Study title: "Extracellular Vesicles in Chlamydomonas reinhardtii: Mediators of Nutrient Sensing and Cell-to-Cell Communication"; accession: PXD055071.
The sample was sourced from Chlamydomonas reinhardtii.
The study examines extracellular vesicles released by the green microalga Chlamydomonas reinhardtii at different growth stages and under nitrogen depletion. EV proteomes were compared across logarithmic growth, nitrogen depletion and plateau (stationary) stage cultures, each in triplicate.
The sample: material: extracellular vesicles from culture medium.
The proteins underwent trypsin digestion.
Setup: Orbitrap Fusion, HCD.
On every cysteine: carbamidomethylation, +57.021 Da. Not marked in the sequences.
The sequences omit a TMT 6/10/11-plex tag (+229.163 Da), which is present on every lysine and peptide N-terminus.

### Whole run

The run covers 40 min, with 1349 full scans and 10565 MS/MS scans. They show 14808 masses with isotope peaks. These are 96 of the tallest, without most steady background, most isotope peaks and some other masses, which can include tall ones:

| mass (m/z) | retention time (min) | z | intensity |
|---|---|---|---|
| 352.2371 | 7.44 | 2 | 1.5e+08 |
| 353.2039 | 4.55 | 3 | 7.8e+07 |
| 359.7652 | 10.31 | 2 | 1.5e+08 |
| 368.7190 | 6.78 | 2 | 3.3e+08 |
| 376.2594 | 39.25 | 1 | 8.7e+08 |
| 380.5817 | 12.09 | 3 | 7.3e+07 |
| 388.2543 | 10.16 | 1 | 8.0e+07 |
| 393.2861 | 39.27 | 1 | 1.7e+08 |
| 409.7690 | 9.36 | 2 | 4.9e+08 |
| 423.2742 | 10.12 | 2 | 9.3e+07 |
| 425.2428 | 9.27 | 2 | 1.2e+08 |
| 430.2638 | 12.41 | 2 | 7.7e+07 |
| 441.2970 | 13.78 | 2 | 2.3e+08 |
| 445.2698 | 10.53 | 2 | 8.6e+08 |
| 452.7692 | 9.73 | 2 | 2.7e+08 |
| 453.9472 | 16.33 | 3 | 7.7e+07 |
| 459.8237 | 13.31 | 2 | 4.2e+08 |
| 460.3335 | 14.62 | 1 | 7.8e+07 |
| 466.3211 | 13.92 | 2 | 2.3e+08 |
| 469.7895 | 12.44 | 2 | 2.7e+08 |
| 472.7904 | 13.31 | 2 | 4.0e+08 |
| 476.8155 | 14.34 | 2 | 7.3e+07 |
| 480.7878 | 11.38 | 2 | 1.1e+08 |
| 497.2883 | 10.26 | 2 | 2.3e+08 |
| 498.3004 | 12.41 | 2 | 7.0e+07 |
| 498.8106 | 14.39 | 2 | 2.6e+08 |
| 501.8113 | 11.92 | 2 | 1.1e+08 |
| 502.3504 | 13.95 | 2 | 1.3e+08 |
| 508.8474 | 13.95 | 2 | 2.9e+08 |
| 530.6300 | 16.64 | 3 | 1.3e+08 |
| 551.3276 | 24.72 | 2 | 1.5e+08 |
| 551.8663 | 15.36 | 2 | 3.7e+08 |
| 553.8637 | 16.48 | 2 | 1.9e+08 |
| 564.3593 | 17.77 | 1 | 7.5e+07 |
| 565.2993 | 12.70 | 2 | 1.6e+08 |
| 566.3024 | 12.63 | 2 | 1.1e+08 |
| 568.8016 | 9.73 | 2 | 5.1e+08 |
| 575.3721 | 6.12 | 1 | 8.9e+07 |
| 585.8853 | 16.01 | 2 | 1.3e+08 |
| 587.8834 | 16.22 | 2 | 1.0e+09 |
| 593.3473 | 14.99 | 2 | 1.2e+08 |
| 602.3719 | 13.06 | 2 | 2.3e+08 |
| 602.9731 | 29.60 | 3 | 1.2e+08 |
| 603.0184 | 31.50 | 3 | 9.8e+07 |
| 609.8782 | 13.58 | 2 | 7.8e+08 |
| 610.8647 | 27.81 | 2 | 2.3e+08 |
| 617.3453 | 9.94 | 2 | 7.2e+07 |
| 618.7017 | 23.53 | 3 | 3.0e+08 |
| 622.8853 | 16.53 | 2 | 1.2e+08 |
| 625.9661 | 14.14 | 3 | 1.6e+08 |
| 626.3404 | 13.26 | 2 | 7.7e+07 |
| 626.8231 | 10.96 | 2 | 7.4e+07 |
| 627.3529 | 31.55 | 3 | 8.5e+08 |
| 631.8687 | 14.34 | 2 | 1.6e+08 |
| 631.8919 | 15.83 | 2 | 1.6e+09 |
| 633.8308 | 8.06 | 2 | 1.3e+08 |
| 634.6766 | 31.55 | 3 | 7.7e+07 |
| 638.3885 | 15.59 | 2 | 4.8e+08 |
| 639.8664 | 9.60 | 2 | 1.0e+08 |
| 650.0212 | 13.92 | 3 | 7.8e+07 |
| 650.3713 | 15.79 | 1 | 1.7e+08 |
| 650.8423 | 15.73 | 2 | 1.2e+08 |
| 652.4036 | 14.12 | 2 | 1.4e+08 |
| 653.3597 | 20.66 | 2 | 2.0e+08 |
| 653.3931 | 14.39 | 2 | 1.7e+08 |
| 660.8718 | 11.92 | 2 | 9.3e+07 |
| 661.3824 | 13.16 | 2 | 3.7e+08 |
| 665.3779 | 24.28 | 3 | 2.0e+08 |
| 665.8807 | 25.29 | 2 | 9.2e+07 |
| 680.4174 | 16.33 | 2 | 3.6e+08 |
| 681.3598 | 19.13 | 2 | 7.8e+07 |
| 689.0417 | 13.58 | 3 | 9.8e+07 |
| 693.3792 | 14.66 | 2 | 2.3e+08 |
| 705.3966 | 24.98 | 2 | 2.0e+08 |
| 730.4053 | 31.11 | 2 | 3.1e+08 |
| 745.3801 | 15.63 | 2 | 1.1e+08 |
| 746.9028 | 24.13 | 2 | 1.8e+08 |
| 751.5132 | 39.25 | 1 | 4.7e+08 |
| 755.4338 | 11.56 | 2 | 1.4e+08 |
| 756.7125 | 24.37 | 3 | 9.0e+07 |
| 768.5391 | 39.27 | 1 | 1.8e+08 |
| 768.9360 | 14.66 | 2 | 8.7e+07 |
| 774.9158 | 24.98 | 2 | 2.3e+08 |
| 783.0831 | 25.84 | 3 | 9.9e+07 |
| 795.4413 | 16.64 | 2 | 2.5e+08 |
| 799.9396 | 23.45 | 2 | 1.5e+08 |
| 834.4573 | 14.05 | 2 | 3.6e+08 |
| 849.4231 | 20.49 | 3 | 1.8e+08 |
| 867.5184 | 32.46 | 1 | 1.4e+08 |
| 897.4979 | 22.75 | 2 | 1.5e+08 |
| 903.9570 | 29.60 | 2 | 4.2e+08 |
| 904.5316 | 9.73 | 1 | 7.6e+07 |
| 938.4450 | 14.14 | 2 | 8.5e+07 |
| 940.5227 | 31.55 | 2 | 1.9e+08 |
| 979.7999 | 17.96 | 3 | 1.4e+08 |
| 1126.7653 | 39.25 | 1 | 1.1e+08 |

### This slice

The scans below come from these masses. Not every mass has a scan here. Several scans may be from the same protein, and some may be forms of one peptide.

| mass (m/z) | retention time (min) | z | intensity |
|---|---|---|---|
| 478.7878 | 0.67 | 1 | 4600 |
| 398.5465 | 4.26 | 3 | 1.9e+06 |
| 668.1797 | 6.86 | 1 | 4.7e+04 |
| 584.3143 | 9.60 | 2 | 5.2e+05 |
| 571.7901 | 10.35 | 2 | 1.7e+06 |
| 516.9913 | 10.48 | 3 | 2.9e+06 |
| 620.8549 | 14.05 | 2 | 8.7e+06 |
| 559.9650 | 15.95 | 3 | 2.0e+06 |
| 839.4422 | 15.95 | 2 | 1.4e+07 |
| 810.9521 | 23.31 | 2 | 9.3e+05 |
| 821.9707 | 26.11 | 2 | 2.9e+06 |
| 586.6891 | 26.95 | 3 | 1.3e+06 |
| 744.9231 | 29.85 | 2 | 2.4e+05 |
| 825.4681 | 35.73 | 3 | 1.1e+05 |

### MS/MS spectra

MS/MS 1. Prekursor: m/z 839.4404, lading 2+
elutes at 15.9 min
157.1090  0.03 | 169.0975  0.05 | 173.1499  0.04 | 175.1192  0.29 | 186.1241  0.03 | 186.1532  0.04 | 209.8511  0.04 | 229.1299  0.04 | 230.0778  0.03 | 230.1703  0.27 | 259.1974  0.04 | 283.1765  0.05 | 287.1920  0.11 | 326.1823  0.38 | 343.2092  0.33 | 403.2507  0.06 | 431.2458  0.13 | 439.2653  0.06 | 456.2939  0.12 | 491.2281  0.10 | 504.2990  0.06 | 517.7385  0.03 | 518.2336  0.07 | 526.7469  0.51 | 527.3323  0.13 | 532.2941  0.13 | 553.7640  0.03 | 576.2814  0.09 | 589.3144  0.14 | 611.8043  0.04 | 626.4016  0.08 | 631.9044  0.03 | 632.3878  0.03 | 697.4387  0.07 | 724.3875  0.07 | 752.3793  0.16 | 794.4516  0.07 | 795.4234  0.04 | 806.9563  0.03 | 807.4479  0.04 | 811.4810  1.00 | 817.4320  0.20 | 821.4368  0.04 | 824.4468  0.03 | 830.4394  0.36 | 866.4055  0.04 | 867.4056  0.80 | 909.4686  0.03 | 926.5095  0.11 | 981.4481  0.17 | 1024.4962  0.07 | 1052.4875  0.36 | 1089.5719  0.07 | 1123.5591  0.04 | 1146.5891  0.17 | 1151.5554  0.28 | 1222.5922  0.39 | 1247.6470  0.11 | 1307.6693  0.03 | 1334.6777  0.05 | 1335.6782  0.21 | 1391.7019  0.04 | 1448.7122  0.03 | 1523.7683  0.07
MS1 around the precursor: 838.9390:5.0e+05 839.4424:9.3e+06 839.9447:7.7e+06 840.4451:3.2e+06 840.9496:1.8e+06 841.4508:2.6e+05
Fragment matches: 175.1192: y1+ +R | 343.2092: y3+ +PA | 456.2939: y4+ +L | 527.3323: y5+ +A | 626.4016: y6+ +V | 697.4387: y7+ +A | 811.4810: y8+ +N | 926.5095: y9+ +D | 1089.5719: y10+ +Y | 1146.5891: y11+ +G | 1247.6470: y12+ +T | 1334.6777: y13+ +S | 1391.7019: y14+ +G | 287.1920: b1+ +G | 431.2458: b3+ +GS | 532.2941: b4+ +T | 589.3144: b5+ +G | 752.3793: b6+ +Y | 867.4056: b7+ +D | 981.4481: b8+ +N | 1052.4875: b9+ +A | 1151.5554: b10+ +V | 1222.5922: b11+ +A | 1335.6782: b12+ +L | 157.1090: y1-H2O+ | 229.1299: y2-NH3+ | 326.1823: y3-NH3+ | 439.2653: y4-NH3+ | 794.4516: y8-NH3+ | 259.1974: a1+ | 403.2507: a3+ | 504.2990: a4+ | 724.3875: a6+ | 1024.4962: a9+ | 1123.5591: a10+ | 830.4394: precursor-H2O++ | 169.0975: PA internal | 230.0778: DN internal | 230.1703: whole tag
Top candidate: GGSTGYDNAVALPAR 99%
Source protein: Oxygen-evolving enhancer protein 1, chloroplastic (PSBO, P12853)

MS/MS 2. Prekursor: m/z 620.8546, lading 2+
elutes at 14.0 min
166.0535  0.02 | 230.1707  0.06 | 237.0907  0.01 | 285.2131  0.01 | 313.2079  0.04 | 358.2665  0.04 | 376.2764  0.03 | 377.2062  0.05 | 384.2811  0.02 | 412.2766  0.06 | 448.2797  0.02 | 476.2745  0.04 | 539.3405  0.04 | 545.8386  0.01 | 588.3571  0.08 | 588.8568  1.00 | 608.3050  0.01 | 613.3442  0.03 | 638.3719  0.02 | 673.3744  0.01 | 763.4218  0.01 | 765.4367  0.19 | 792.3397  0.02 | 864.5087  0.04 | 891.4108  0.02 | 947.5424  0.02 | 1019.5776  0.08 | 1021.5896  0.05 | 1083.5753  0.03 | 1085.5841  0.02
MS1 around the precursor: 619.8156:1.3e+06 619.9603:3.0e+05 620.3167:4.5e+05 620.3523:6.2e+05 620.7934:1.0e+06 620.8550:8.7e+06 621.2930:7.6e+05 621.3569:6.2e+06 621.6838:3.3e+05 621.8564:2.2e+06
Fragment matches: none
Top candidate: none found

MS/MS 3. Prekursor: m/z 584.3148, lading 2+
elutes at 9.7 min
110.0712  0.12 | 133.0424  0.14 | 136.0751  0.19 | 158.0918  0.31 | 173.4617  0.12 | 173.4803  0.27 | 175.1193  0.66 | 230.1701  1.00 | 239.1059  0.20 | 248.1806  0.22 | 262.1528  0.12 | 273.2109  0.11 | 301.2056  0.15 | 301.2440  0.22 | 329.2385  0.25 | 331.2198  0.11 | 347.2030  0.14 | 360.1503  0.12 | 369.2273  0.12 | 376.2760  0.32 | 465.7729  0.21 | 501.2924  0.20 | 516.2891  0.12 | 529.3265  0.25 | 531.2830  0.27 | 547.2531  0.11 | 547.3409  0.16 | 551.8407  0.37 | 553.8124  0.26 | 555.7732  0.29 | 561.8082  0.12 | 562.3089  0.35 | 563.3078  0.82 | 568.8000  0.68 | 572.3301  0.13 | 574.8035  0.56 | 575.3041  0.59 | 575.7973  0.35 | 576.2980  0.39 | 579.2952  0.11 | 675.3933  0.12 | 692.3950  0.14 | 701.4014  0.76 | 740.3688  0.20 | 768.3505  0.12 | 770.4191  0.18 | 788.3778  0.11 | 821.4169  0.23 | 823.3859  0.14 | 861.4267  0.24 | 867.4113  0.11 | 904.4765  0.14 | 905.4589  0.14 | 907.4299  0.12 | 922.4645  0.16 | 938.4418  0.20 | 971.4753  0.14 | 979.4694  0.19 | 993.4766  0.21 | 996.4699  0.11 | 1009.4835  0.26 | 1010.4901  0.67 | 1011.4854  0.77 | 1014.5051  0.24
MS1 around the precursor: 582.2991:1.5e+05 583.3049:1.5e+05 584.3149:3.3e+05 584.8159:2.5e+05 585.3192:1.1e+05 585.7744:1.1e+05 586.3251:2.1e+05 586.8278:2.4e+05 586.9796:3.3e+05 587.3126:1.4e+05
Fragment matches: 175.1193: y1+ +R | 347.2030: y3+ +TA | 768.3505: y6+ +EYE | 867.4113: y7+ +V | 301.2056: b1+ +A | 529.3265: b3+ +VE | 692.3950: b4+ +Y | 821.4169: b5+ +E | 922.4645: b6+ +T | 158.0918: y1-NH3+ | 904.4765: b6-H2O+ | 273.2109: a1+ | 575.3041: precursor-H2O++ | 575.7973: precursor-NH3++ | 136.0751: Y immonium | 230.1701: whole tag | 576.2980: precursor-NH3++ isotope
Top candidate: AVEYETAR 99%
Source protein: Cyclic phosphodiesterase (CHLRE_10g419550v5, A8ICY6)

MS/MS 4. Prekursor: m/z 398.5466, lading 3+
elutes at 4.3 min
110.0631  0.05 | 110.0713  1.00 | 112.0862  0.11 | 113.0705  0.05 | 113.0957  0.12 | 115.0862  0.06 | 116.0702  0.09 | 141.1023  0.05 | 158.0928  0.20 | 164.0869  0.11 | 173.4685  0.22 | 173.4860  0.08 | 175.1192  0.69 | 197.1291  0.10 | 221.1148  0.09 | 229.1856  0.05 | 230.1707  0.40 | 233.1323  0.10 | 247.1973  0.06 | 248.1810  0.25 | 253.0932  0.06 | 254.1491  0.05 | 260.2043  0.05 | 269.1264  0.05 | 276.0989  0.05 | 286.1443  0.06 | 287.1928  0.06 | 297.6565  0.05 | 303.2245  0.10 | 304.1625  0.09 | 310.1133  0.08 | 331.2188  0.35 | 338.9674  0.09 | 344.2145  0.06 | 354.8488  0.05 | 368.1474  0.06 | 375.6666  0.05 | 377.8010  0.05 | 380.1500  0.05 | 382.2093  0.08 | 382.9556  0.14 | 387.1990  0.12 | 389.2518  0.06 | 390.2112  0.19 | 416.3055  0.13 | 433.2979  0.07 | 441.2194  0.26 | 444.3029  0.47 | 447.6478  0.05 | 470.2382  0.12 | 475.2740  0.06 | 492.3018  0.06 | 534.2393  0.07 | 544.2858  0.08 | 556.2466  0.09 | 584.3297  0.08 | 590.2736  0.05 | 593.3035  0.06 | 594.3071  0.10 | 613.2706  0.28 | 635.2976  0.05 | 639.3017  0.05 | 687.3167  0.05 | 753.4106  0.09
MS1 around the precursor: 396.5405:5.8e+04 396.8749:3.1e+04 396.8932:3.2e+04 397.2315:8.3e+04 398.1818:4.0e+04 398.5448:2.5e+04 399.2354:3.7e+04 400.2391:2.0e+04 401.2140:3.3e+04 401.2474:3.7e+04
Fragment matches: 175.1192: y1+ +R | 304.1625: y2+ +E | 441.2194: y3+ +H | 221.1148: y3++ | 556.2466: y4+ +D | 613.2706: y5+ +G | 375.6666: y6++ +H | 331.2188: b1+ +T | 444.3029: b2+ +L | 753.4106: b5+ +HGD | 158.0928: y1-NH3+ | 303.2245: a1+ | 416.3055: a2+ | 253.0932: DH internal | 310.1133: HGD internal | 110.0713: H immonium | 112.0862: R-NH3 immonium | 230.1707: whole tag
Top candidate: TLHGDHER 99%
Source protein: Acetyl-coenzyme A synthetase (CHLRE_07g353450v5, A8JFR9)

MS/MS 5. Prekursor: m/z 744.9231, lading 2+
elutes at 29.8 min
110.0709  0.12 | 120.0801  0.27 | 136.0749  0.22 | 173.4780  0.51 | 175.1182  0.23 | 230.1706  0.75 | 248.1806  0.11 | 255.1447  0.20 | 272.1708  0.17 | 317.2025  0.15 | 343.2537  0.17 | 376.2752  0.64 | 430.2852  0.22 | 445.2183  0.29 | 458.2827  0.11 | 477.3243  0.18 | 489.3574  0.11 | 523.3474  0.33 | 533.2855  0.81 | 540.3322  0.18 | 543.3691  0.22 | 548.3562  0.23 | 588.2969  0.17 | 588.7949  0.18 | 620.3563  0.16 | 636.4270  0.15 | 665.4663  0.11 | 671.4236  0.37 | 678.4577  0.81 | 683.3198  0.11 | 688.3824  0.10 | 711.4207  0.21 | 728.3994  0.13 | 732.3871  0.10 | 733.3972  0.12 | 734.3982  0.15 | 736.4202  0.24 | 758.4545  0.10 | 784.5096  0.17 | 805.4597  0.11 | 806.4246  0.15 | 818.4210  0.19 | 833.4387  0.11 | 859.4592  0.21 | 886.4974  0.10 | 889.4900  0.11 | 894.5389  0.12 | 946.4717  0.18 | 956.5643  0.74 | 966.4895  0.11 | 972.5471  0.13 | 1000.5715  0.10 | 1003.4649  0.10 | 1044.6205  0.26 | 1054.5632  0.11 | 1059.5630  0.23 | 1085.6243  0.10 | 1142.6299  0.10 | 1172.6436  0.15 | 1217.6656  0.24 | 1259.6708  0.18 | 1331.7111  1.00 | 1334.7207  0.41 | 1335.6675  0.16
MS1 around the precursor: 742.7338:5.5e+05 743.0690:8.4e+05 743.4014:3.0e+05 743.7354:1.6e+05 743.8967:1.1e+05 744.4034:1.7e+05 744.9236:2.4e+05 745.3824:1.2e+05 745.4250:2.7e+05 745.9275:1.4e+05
Fragment matches: 175.1182: y1+ +R | 272.1708: y2+ +P | 533.2855: y4+ +AW[Trp->Kynurenin] | 818.4210: y7+ +LGD | 946.4717: y8+ +Q | 1059.5630: y9+ +L | 1172.6436: y10+ +L | 317.2025: b1+ +S | 430.2852: b2+ +L | 543.3691: b3+ +L | 671.4236: b4+ +Q | 784.5096: b5+ +L | 956.5643: b7+ +GD | 1217.6656: b9+ +AW[Trp->Kynurenin] | 255.1447: y2-NH3+ | 445.2183: y3-NH3+ | 736.4202: precursor-NH3++ | 230.1706: whole tag
Top candidate: SLLQLGDAW[Trp->Kynurenin]PR 90%
Source protein: Acetyl-coenzyme A synthetase (CHLRE_07g353450v5, A8JFR9)

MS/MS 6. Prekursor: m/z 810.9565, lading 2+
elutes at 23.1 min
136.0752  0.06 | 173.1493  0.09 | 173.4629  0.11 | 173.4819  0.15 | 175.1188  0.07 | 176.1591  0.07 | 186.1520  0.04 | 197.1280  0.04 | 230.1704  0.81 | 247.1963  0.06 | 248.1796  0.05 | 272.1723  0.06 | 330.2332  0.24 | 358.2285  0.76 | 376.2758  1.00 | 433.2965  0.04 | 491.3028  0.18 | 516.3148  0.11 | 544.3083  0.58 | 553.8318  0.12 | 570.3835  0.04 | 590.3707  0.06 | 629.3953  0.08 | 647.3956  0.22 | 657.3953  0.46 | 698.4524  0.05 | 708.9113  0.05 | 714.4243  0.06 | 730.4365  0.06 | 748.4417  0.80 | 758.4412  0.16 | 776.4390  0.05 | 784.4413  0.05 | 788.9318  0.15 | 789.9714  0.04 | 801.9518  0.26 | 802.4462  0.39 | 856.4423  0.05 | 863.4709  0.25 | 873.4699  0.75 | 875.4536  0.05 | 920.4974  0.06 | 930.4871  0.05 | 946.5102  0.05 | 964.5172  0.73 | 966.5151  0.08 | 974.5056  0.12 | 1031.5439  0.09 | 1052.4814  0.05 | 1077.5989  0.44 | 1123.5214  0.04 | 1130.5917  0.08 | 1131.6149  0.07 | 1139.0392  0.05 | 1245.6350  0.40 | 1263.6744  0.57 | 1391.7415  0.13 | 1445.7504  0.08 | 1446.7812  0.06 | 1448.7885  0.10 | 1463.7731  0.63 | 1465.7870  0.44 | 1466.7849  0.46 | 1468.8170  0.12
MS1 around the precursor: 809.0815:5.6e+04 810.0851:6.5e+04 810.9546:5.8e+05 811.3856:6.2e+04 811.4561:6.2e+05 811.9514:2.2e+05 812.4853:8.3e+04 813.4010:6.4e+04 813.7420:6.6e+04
Fragment matches: 376.2758: y1+ +K | 491.3028: y2+ +D | 590.3707: y3+ +V | 647.3956: y4+ +G | 748.4417: y5+ +T | 863.4709: y6+ +D | 964.5172: y7+ +T | 1077.5989: y8+ +I | 1263.6744: y9+ +W | 358.2285: b1+ +Q | 544.3083: b2+ +W | 657.3953: b3+ +I | 758.4412: b4+ +T | 873.4699: b5+ +D | 974.5056: b6+ +T | 1031.5439: b7+ +G | 1130.5917: b8+ +V | 1245.6350: b9+ +D | 730.4365: y5-H2O+ | 946.5102: y7-H2O+ | 856.4423: b5-NH3+ | 330.2332: a1+ | 516.3148: a2+ | 629.3953: a3+ | 801.9518: precursor-H2O++ | 802.4462: precursor-NH3++ | 230.1704: whole tag
Top candidate: QWITDTGVDK 99%
Source protein: Ribulose bisphosphate carboxylase/oxygenase activase, chloroplastic (P23489)

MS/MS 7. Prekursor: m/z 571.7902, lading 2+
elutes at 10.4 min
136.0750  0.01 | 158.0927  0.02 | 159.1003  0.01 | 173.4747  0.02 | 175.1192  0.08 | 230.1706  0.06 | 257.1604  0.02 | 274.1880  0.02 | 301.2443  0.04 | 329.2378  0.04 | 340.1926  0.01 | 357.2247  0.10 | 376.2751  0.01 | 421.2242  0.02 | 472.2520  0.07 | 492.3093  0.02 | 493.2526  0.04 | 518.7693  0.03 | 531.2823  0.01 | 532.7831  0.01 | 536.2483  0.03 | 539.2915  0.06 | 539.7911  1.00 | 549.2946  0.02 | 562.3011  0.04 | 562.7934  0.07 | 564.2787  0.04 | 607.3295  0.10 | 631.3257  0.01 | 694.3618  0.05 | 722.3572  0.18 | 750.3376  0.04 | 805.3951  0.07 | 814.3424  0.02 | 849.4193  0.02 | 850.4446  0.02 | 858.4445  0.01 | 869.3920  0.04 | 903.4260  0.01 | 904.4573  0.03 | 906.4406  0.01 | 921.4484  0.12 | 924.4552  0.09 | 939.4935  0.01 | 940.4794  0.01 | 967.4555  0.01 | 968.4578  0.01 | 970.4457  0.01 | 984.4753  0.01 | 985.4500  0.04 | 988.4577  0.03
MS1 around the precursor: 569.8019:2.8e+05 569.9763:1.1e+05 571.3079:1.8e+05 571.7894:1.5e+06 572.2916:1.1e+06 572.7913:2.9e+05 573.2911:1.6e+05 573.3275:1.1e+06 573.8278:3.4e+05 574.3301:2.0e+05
Fragment matches: 175.1192: y1+ +R | 274.1880: y2+ +V | 421.2242: y3+ +M[Oxidation] | 536.2483: y4+ +D | 814.3424: y6+ +YD | 329.2378: b1+ +V | 607.3295: b3+ +YD | 722.3572: b4+ +D | 869.3920: b5+ +M[Oxidation] | 968.4578: b6+ +V | 158.0927: y1-NH3+ | 257.1604: y2-NH3+ | 357.2247: y3-CH4SO+ | 472.2520: y4-CH4SO+ | 750.3376: y6-CH4SO+ | 805.3951: b5-CH4SO+ | 904.4573: b6-CH4SO+ | 301.2443: a1+ | 694.3618: a4+ | 539.7911: precursor-CH4SO++ | 136.0750: Y immonium | 230.1706: whole tag
Top candidate: VYDDM[Oxidation]VR 99%
Source protein: Ribulose bisphosphate carboxylase/oxygenase activase, chloroplastic (P23489)

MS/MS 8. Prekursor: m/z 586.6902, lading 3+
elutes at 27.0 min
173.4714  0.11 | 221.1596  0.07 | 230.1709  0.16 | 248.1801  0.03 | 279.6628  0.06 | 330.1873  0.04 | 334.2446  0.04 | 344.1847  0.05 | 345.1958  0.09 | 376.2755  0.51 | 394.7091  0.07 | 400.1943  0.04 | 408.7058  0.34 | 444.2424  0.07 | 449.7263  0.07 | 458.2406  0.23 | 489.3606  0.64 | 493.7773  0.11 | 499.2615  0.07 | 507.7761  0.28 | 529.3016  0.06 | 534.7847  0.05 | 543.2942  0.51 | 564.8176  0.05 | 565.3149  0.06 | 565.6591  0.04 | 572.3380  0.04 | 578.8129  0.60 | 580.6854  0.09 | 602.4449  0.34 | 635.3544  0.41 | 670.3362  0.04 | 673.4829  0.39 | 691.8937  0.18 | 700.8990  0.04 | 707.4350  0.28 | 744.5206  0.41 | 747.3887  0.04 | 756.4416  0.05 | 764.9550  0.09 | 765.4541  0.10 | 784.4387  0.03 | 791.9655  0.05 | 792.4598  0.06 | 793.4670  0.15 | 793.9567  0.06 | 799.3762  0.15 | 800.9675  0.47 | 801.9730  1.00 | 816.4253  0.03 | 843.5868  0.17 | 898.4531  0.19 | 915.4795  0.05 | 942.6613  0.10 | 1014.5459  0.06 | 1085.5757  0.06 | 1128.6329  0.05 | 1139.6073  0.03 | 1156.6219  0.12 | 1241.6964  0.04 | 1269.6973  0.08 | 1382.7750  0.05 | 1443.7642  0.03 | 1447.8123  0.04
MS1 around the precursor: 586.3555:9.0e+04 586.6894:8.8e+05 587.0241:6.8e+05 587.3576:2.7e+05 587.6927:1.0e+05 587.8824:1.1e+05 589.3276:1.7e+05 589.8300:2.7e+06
Fragment matches: 376.2755: y1+ +K | 489.3606: y2+ +L | 602.4449: y3+ +L | 673.4829: y4+ +A | 744.5206: y5+ +A | 843.5868: y6+ +V | 942.6613: y7+ +V | 707.4350: y11++ | 345.1958: b1+ +D | 279.6628: b3++ +GR | 344.1847: b4++ +E | 408.7058: b5++ +E | 915.4795: b6+ +V | 458.2406: b6++ | 1014.5459: b7+ +V | 507.7761: b7++ | 1085.5757: b8+ +A | 543.2942: b8++ | 1156.6219: b9+ +A | 578.8129: b9++ | 1269.6973: b10+ +L | 635.3544: b10++ | 1382.7750: b11+ +L | 691.8937: b11++ | 670.3362: b4-NH3+ | 799.3762: b5-NH3+ | 400.1943: b5-NH3++ | 898.4531: b6-NH3+ | 449.7263: b6-NH3++ | 499.2615: b7-NH3++ | 534.7847: b8-NH3++ | 580.6854: precursor-H2O+++ | 230.1709: whole tag
Top candidate: DGREEVVAALLK 99%
Source protein: Uncharacterized protein (CHLRE_17g746697v5, A0A2K3CS38)

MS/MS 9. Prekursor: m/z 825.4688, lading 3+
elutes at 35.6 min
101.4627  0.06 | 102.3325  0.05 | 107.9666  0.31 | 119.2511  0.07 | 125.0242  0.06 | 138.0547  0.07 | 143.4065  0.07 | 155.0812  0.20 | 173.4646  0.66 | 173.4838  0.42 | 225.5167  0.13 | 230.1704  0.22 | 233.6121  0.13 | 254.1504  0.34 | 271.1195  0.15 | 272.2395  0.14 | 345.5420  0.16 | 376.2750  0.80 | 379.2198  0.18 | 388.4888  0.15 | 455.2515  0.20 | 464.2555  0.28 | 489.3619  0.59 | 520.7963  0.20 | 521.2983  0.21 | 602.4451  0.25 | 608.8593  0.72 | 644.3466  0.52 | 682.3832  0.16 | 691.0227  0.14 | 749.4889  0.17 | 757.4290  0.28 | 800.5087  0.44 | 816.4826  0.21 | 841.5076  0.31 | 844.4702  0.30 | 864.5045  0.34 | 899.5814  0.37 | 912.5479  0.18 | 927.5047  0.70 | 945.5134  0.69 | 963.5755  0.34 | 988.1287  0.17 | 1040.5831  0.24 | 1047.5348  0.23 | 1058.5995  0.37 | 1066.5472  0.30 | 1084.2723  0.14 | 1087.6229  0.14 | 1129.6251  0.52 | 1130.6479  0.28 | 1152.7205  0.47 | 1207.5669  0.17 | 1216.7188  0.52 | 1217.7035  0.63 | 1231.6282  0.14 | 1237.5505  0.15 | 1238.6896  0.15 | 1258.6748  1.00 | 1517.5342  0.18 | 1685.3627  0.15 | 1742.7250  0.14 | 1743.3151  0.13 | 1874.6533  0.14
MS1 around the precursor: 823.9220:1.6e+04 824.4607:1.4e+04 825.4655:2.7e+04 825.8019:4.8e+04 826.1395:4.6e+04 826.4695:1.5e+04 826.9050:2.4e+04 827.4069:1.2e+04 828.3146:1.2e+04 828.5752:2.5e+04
Fragment matches: 376.2750: y1+ +K | 489.3619: y2+ +I | 602.4451: y3+ +L | 749.4889: y4+ +M[Oxidation] | 864.5045: y5+ +D | 963.5755: y6+ +V | 1216.7188: y9+ +PGV | 608.8593: y9++ | 644.3466: b4+ | 757.4290: b5+ +I | 844.4702: b6+ +S | 945.5134: b7+ +T | 1058.5995: b8+ +L | 1129.6251: b9+ +A | 1258.6748: b10+ +E | 800.5087: y5-CH4SO+ | 899.5814: y6-CH4SO+ | 1152.7205: y9-CH4SO+ | 927.5047: b7-H2O+ | 1040.5831: b8-H2O+ | 155.0812: PG internal | 254.1504: PGV internal | 230.1704: whole tag
Top candidate: ELGDISTLAEPGVVDM[Oxidation]LIK 99%
Source protein: Acetyl-coenzyme A synthetase (CHLRE_07g353450v5, A8JFR9)

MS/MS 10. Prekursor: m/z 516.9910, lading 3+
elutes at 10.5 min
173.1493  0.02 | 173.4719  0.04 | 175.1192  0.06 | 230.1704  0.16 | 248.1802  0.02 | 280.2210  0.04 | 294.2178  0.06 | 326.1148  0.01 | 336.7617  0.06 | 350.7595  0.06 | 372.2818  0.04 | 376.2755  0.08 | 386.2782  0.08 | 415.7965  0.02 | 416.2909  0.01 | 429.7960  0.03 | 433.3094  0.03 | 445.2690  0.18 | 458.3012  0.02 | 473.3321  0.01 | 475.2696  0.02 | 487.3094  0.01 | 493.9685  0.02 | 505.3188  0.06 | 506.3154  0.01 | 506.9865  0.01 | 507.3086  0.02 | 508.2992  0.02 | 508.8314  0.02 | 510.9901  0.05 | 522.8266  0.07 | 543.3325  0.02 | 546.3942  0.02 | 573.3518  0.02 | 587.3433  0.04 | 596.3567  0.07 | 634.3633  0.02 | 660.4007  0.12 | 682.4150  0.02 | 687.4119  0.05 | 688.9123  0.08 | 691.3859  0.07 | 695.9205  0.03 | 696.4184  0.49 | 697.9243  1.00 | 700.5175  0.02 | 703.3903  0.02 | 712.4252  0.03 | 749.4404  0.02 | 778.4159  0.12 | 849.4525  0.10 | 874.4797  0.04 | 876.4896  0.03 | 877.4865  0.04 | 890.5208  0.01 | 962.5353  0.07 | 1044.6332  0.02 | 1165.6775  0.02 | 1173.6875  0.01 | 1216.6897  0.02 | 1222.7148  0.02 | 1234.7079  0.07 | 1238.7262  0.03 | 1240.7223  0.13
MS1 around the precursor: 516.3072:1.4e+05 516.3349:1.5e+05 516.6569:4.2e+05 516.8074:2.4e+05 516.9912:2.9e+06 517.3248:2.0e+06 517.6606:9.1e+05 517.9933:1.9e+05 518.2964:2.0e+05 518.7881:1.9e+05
Fragment matches: 376.2755: y1+ +K | 505.3188: y2+ +E | 634.3633: y3+ +E | 691.3859: y4+ +G | 778.4159: y5+ +S | 849.4525: y6+ +A | 962.5353: y7+ +I | 294.2178: b1++ +K | 700.5175: b2+ +I | 350.7595: b2++ | 386.2782: b3++ +A | 429.7960: b4++ +S | 458.3012: b5++ +G | 522.8266: b6++ +E | 1173.6875: b7+ +E | 587.3433: b7++ | 487.3094: y2-H2O+ | 510.9901: precursor-H2O+++ | 230.1704: whole tag
Top candidate: KIASGEEK 98%
Source protein: Acetyl-coenzyme A synthetase (CHLRE_07g353450v5, A8JFR9)

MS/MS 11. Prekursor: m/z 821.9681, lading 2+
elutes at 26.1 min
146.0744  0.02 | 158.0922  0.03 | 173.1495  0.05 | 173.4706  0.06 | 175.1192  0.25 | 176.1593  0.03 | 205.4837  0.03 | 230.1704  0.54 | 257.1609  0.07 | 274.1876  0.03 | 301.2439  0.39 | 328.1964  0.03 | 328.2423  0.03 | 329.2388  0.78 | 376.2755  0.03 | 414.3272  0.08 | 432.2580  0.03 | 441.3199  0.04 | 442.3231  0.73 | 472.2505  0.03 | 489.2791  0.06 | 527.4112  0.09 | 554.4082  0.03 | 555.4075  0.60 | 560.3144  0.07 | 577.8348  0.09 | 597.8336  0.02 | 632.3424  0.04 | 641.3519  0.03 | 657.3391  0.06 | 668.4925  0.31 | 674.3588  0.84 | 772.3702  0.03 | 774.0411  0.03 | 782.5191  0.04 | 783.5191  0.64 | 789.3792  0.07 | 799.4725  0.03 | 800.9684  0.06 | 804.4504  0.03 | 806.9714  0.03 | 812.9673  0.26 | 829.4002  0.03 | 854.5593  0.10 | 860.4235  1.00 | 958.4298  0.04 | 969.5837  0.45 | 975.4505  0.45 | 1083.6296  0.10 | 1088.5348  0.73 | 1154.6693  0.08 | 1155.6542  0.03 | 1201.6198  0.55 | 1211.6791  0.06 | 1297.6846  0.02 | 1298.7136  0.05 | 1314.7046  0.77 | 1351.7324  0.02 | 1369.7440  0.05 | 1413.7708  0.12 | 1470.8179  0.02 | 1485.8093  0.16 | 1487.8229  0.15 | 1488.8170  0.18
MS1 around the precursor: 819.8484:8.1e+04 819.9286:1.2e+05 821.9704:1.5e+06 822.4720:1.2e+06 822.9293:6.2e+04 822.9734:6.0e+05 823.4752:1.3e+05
Fragment matches: 175.1192: y1+ +R | 274.1876: y2+ +V | 432.2580: y4+ +SA | 489.2791: y5+ +G | 560.3144: y6+ +A | 674.3588: y7+ +N | 789.3792: y8+ +D | 860.4235: y9+ +A | 975.4505: y10+ +D | 1088.5348: y11+ +L | 1201.6198: y12+ +I | 1314.7046: y13+ +L | 329.2388: b1+ +V | 442.3231: b2+ +L | 555.4075: b3+ +I | 668.4925: b4+ +L | 783.5191: b5+ +D | 854.5593: b6+ +A | 969.5837: b7+ +D | 1083.6296: b8+ +N | 1154.6693: b9+ +A | 1211.6791: b10+ +G | 1298.7136: b11+ +S | 1369.7440: b12+ +A | 158.0922: y1-NH3+ | 257.1609: y2-NH3+ | 328.1964: y3-NH3+ | 472.2505: y5-NH3+ | 657.3391: y7-NH3+ | 958.4298: y10-NH3+ | 1297.6846: y13-NH3+ | 1351.7324: b12-H2O+ | 301.2439: a1+ | 414.3272: a2+ | 527.4112: a3+ | 812.9673: precursor-H2O++ | 230.1704: whole tag
Top candidate: VLILDADNAGSAVR 99%
Source protein: Uncharacterized protein (CHLRE_17g706600v5, A0A2K3CPA4)

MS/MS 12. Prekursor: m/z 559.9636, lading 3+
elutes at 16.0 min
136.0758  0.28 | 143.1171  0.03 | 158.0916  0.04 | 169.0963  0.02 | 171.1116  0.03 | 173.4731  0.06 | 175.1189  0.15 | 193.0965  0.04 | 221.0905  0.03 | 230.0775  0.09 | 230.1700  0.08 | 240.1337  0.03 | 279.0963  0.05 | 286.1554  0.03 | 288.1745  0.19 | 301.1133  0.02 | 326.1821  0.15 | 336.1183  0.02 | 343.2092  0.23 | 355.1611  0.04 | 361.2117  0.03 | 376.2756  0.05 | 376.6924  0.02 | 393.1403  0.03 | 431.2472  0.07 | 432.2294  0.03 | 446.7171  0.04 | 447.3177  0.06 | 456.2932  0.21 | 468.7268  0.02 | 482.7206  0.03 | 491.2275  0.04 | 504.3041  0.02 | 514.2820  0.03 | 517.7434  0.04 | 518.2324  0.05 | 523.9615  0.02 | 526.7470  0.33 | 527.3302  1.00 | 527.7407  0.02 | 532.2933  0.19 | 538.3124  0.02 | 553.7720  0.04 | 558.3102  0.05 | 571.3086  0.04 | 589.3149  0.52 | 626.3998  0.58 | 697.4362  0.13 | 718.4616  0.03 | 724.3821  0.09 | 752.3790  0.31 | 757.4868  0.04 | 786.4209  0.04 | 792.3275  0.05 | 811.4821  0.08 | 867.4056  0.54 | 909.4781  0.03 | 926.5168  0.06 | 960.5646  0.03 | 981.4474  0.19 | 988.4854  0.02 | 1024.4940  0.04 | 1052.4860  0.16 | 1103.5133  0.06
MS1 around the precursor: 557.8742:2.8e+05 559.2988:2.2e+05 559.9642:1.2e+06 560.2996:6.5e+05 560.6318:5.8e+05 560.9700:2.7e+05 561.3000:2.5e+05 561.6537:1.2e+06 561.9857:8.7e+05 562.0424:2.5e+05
Same neutral mass as scan 1, in a different charge state and at about the same time. The peaks in common include scan 1's b9+, y1+, y3+, y4+, y5+, y6+, y7+ and y8+.
Fragment matches: 175.1189: y1+ +R | 343.2092: y3+ +PA | 456.2932: y4+ +L | 527.3302: y5+ +A | 626.3998: y6+ +V | 697.4362: y7+ +A | 811.4821: y8+ +N | 431.2472: b3+ +GGS | 532.2933: b4+ +T | 589.3149: b5+ +G | 752.3790: b6+ +Y | 867.4056: b7+ +D | 981.4474: b8+ +N | 1052.4860: b9+ +A | 158.0916: y1-NH3+ | 326.1821: y3-NH3+ | 909.4781: y9-NH3+ | 514.2820: b4-H2O+ | 571.3086: b5-H2O+ | 724.3821: a6+ | 1024.4940: a9+ | 143.1171: AV-CO internal | 169.0963: PA internal | 171.1116: AV internal | 193.0965: GY-CO internal | 221.0905: GY internal | 230.0775: DN internal | 279.0963: YD internal | 301.1133: DNA internal | 336.1183: GYD internal | 393.1403: YDN internal | 136.0758: Y immonium | 230.1700: whole tag
Top candidate: GGSTGYDNAVALPAR 99%
Source protein: Oxygen-evolving enhancer protein 1, chloroplastic (PSBO, P12853)

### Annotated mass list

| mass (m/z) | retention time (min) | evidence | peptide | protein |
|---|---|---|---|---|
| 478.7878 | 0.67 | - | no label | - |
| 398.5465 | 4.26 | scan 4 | TLHGDHER | Acetyl-coenzyme A synthetase (A8JFR9) |
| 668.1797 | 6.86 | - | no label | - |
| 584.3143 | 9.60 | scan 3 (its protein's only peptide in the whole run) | AVEYETAR | Cyclic phosphodiesterase (A8ICY6) (rests on one peptide) |
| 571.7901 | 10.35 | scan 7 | VYDDM[Oxidation]VR | Ribulose bisphosphate carboxylase/oxygenase activase, chloroplastic (P23489) |
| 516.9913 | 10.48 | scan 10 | KIASGEEK | Acetyl-coenzyme A synthetase (A8JFR9) |
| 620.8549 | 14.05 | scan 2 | no label | - |
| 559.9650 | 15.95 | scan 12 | GGSTGYDNAVALPAR | PSBO |
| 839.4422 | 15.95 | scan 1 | GGSTGYDNAVALPAR | PSBO |
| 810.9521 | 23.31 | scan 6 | QWITDTGVDK | Ribulose bisphosphate carboxylase/oxygenase activase, chloroplastic (P23489) |
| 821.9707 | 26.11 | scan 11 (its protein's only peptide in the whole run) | VLILDADNAGSAVR | Uncharacterized protein (A0A2K3CPA4) (rests on one peptide) |
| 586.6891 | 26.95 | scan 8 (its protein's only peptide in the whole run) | DGREEVVAALLK | Uncharacterized protein (A0A2K3CS38) (rests on one peptide) |
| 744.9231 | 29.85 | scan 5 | SLLQLGDAW[Trp->Kynurenin]PR | Acetyl-coenzyme A synthetase (A8JFR9) |
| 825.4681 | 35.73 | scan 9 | ELGDISTLAEPGVVDM[Oxidation]LIK | Acetyl-coenzyme A synthetase (A8JFR9) |

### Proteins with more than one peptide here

- Scans 4, 5, 9 and 10: 4 peptides of Acetyl-coenzyme A synthetase (CHLRE_07g353450v5, A8JFR9). These scans cover residues 380-390, 496-503 and 637-663 of its 667 residues.
- Scans 6 and 7: 2 peptides of Ribulose bisphosphate carboxylase/oxygenase activase, chloroplastic (P23489). These scans cover residues 325-341 of its 408 residues.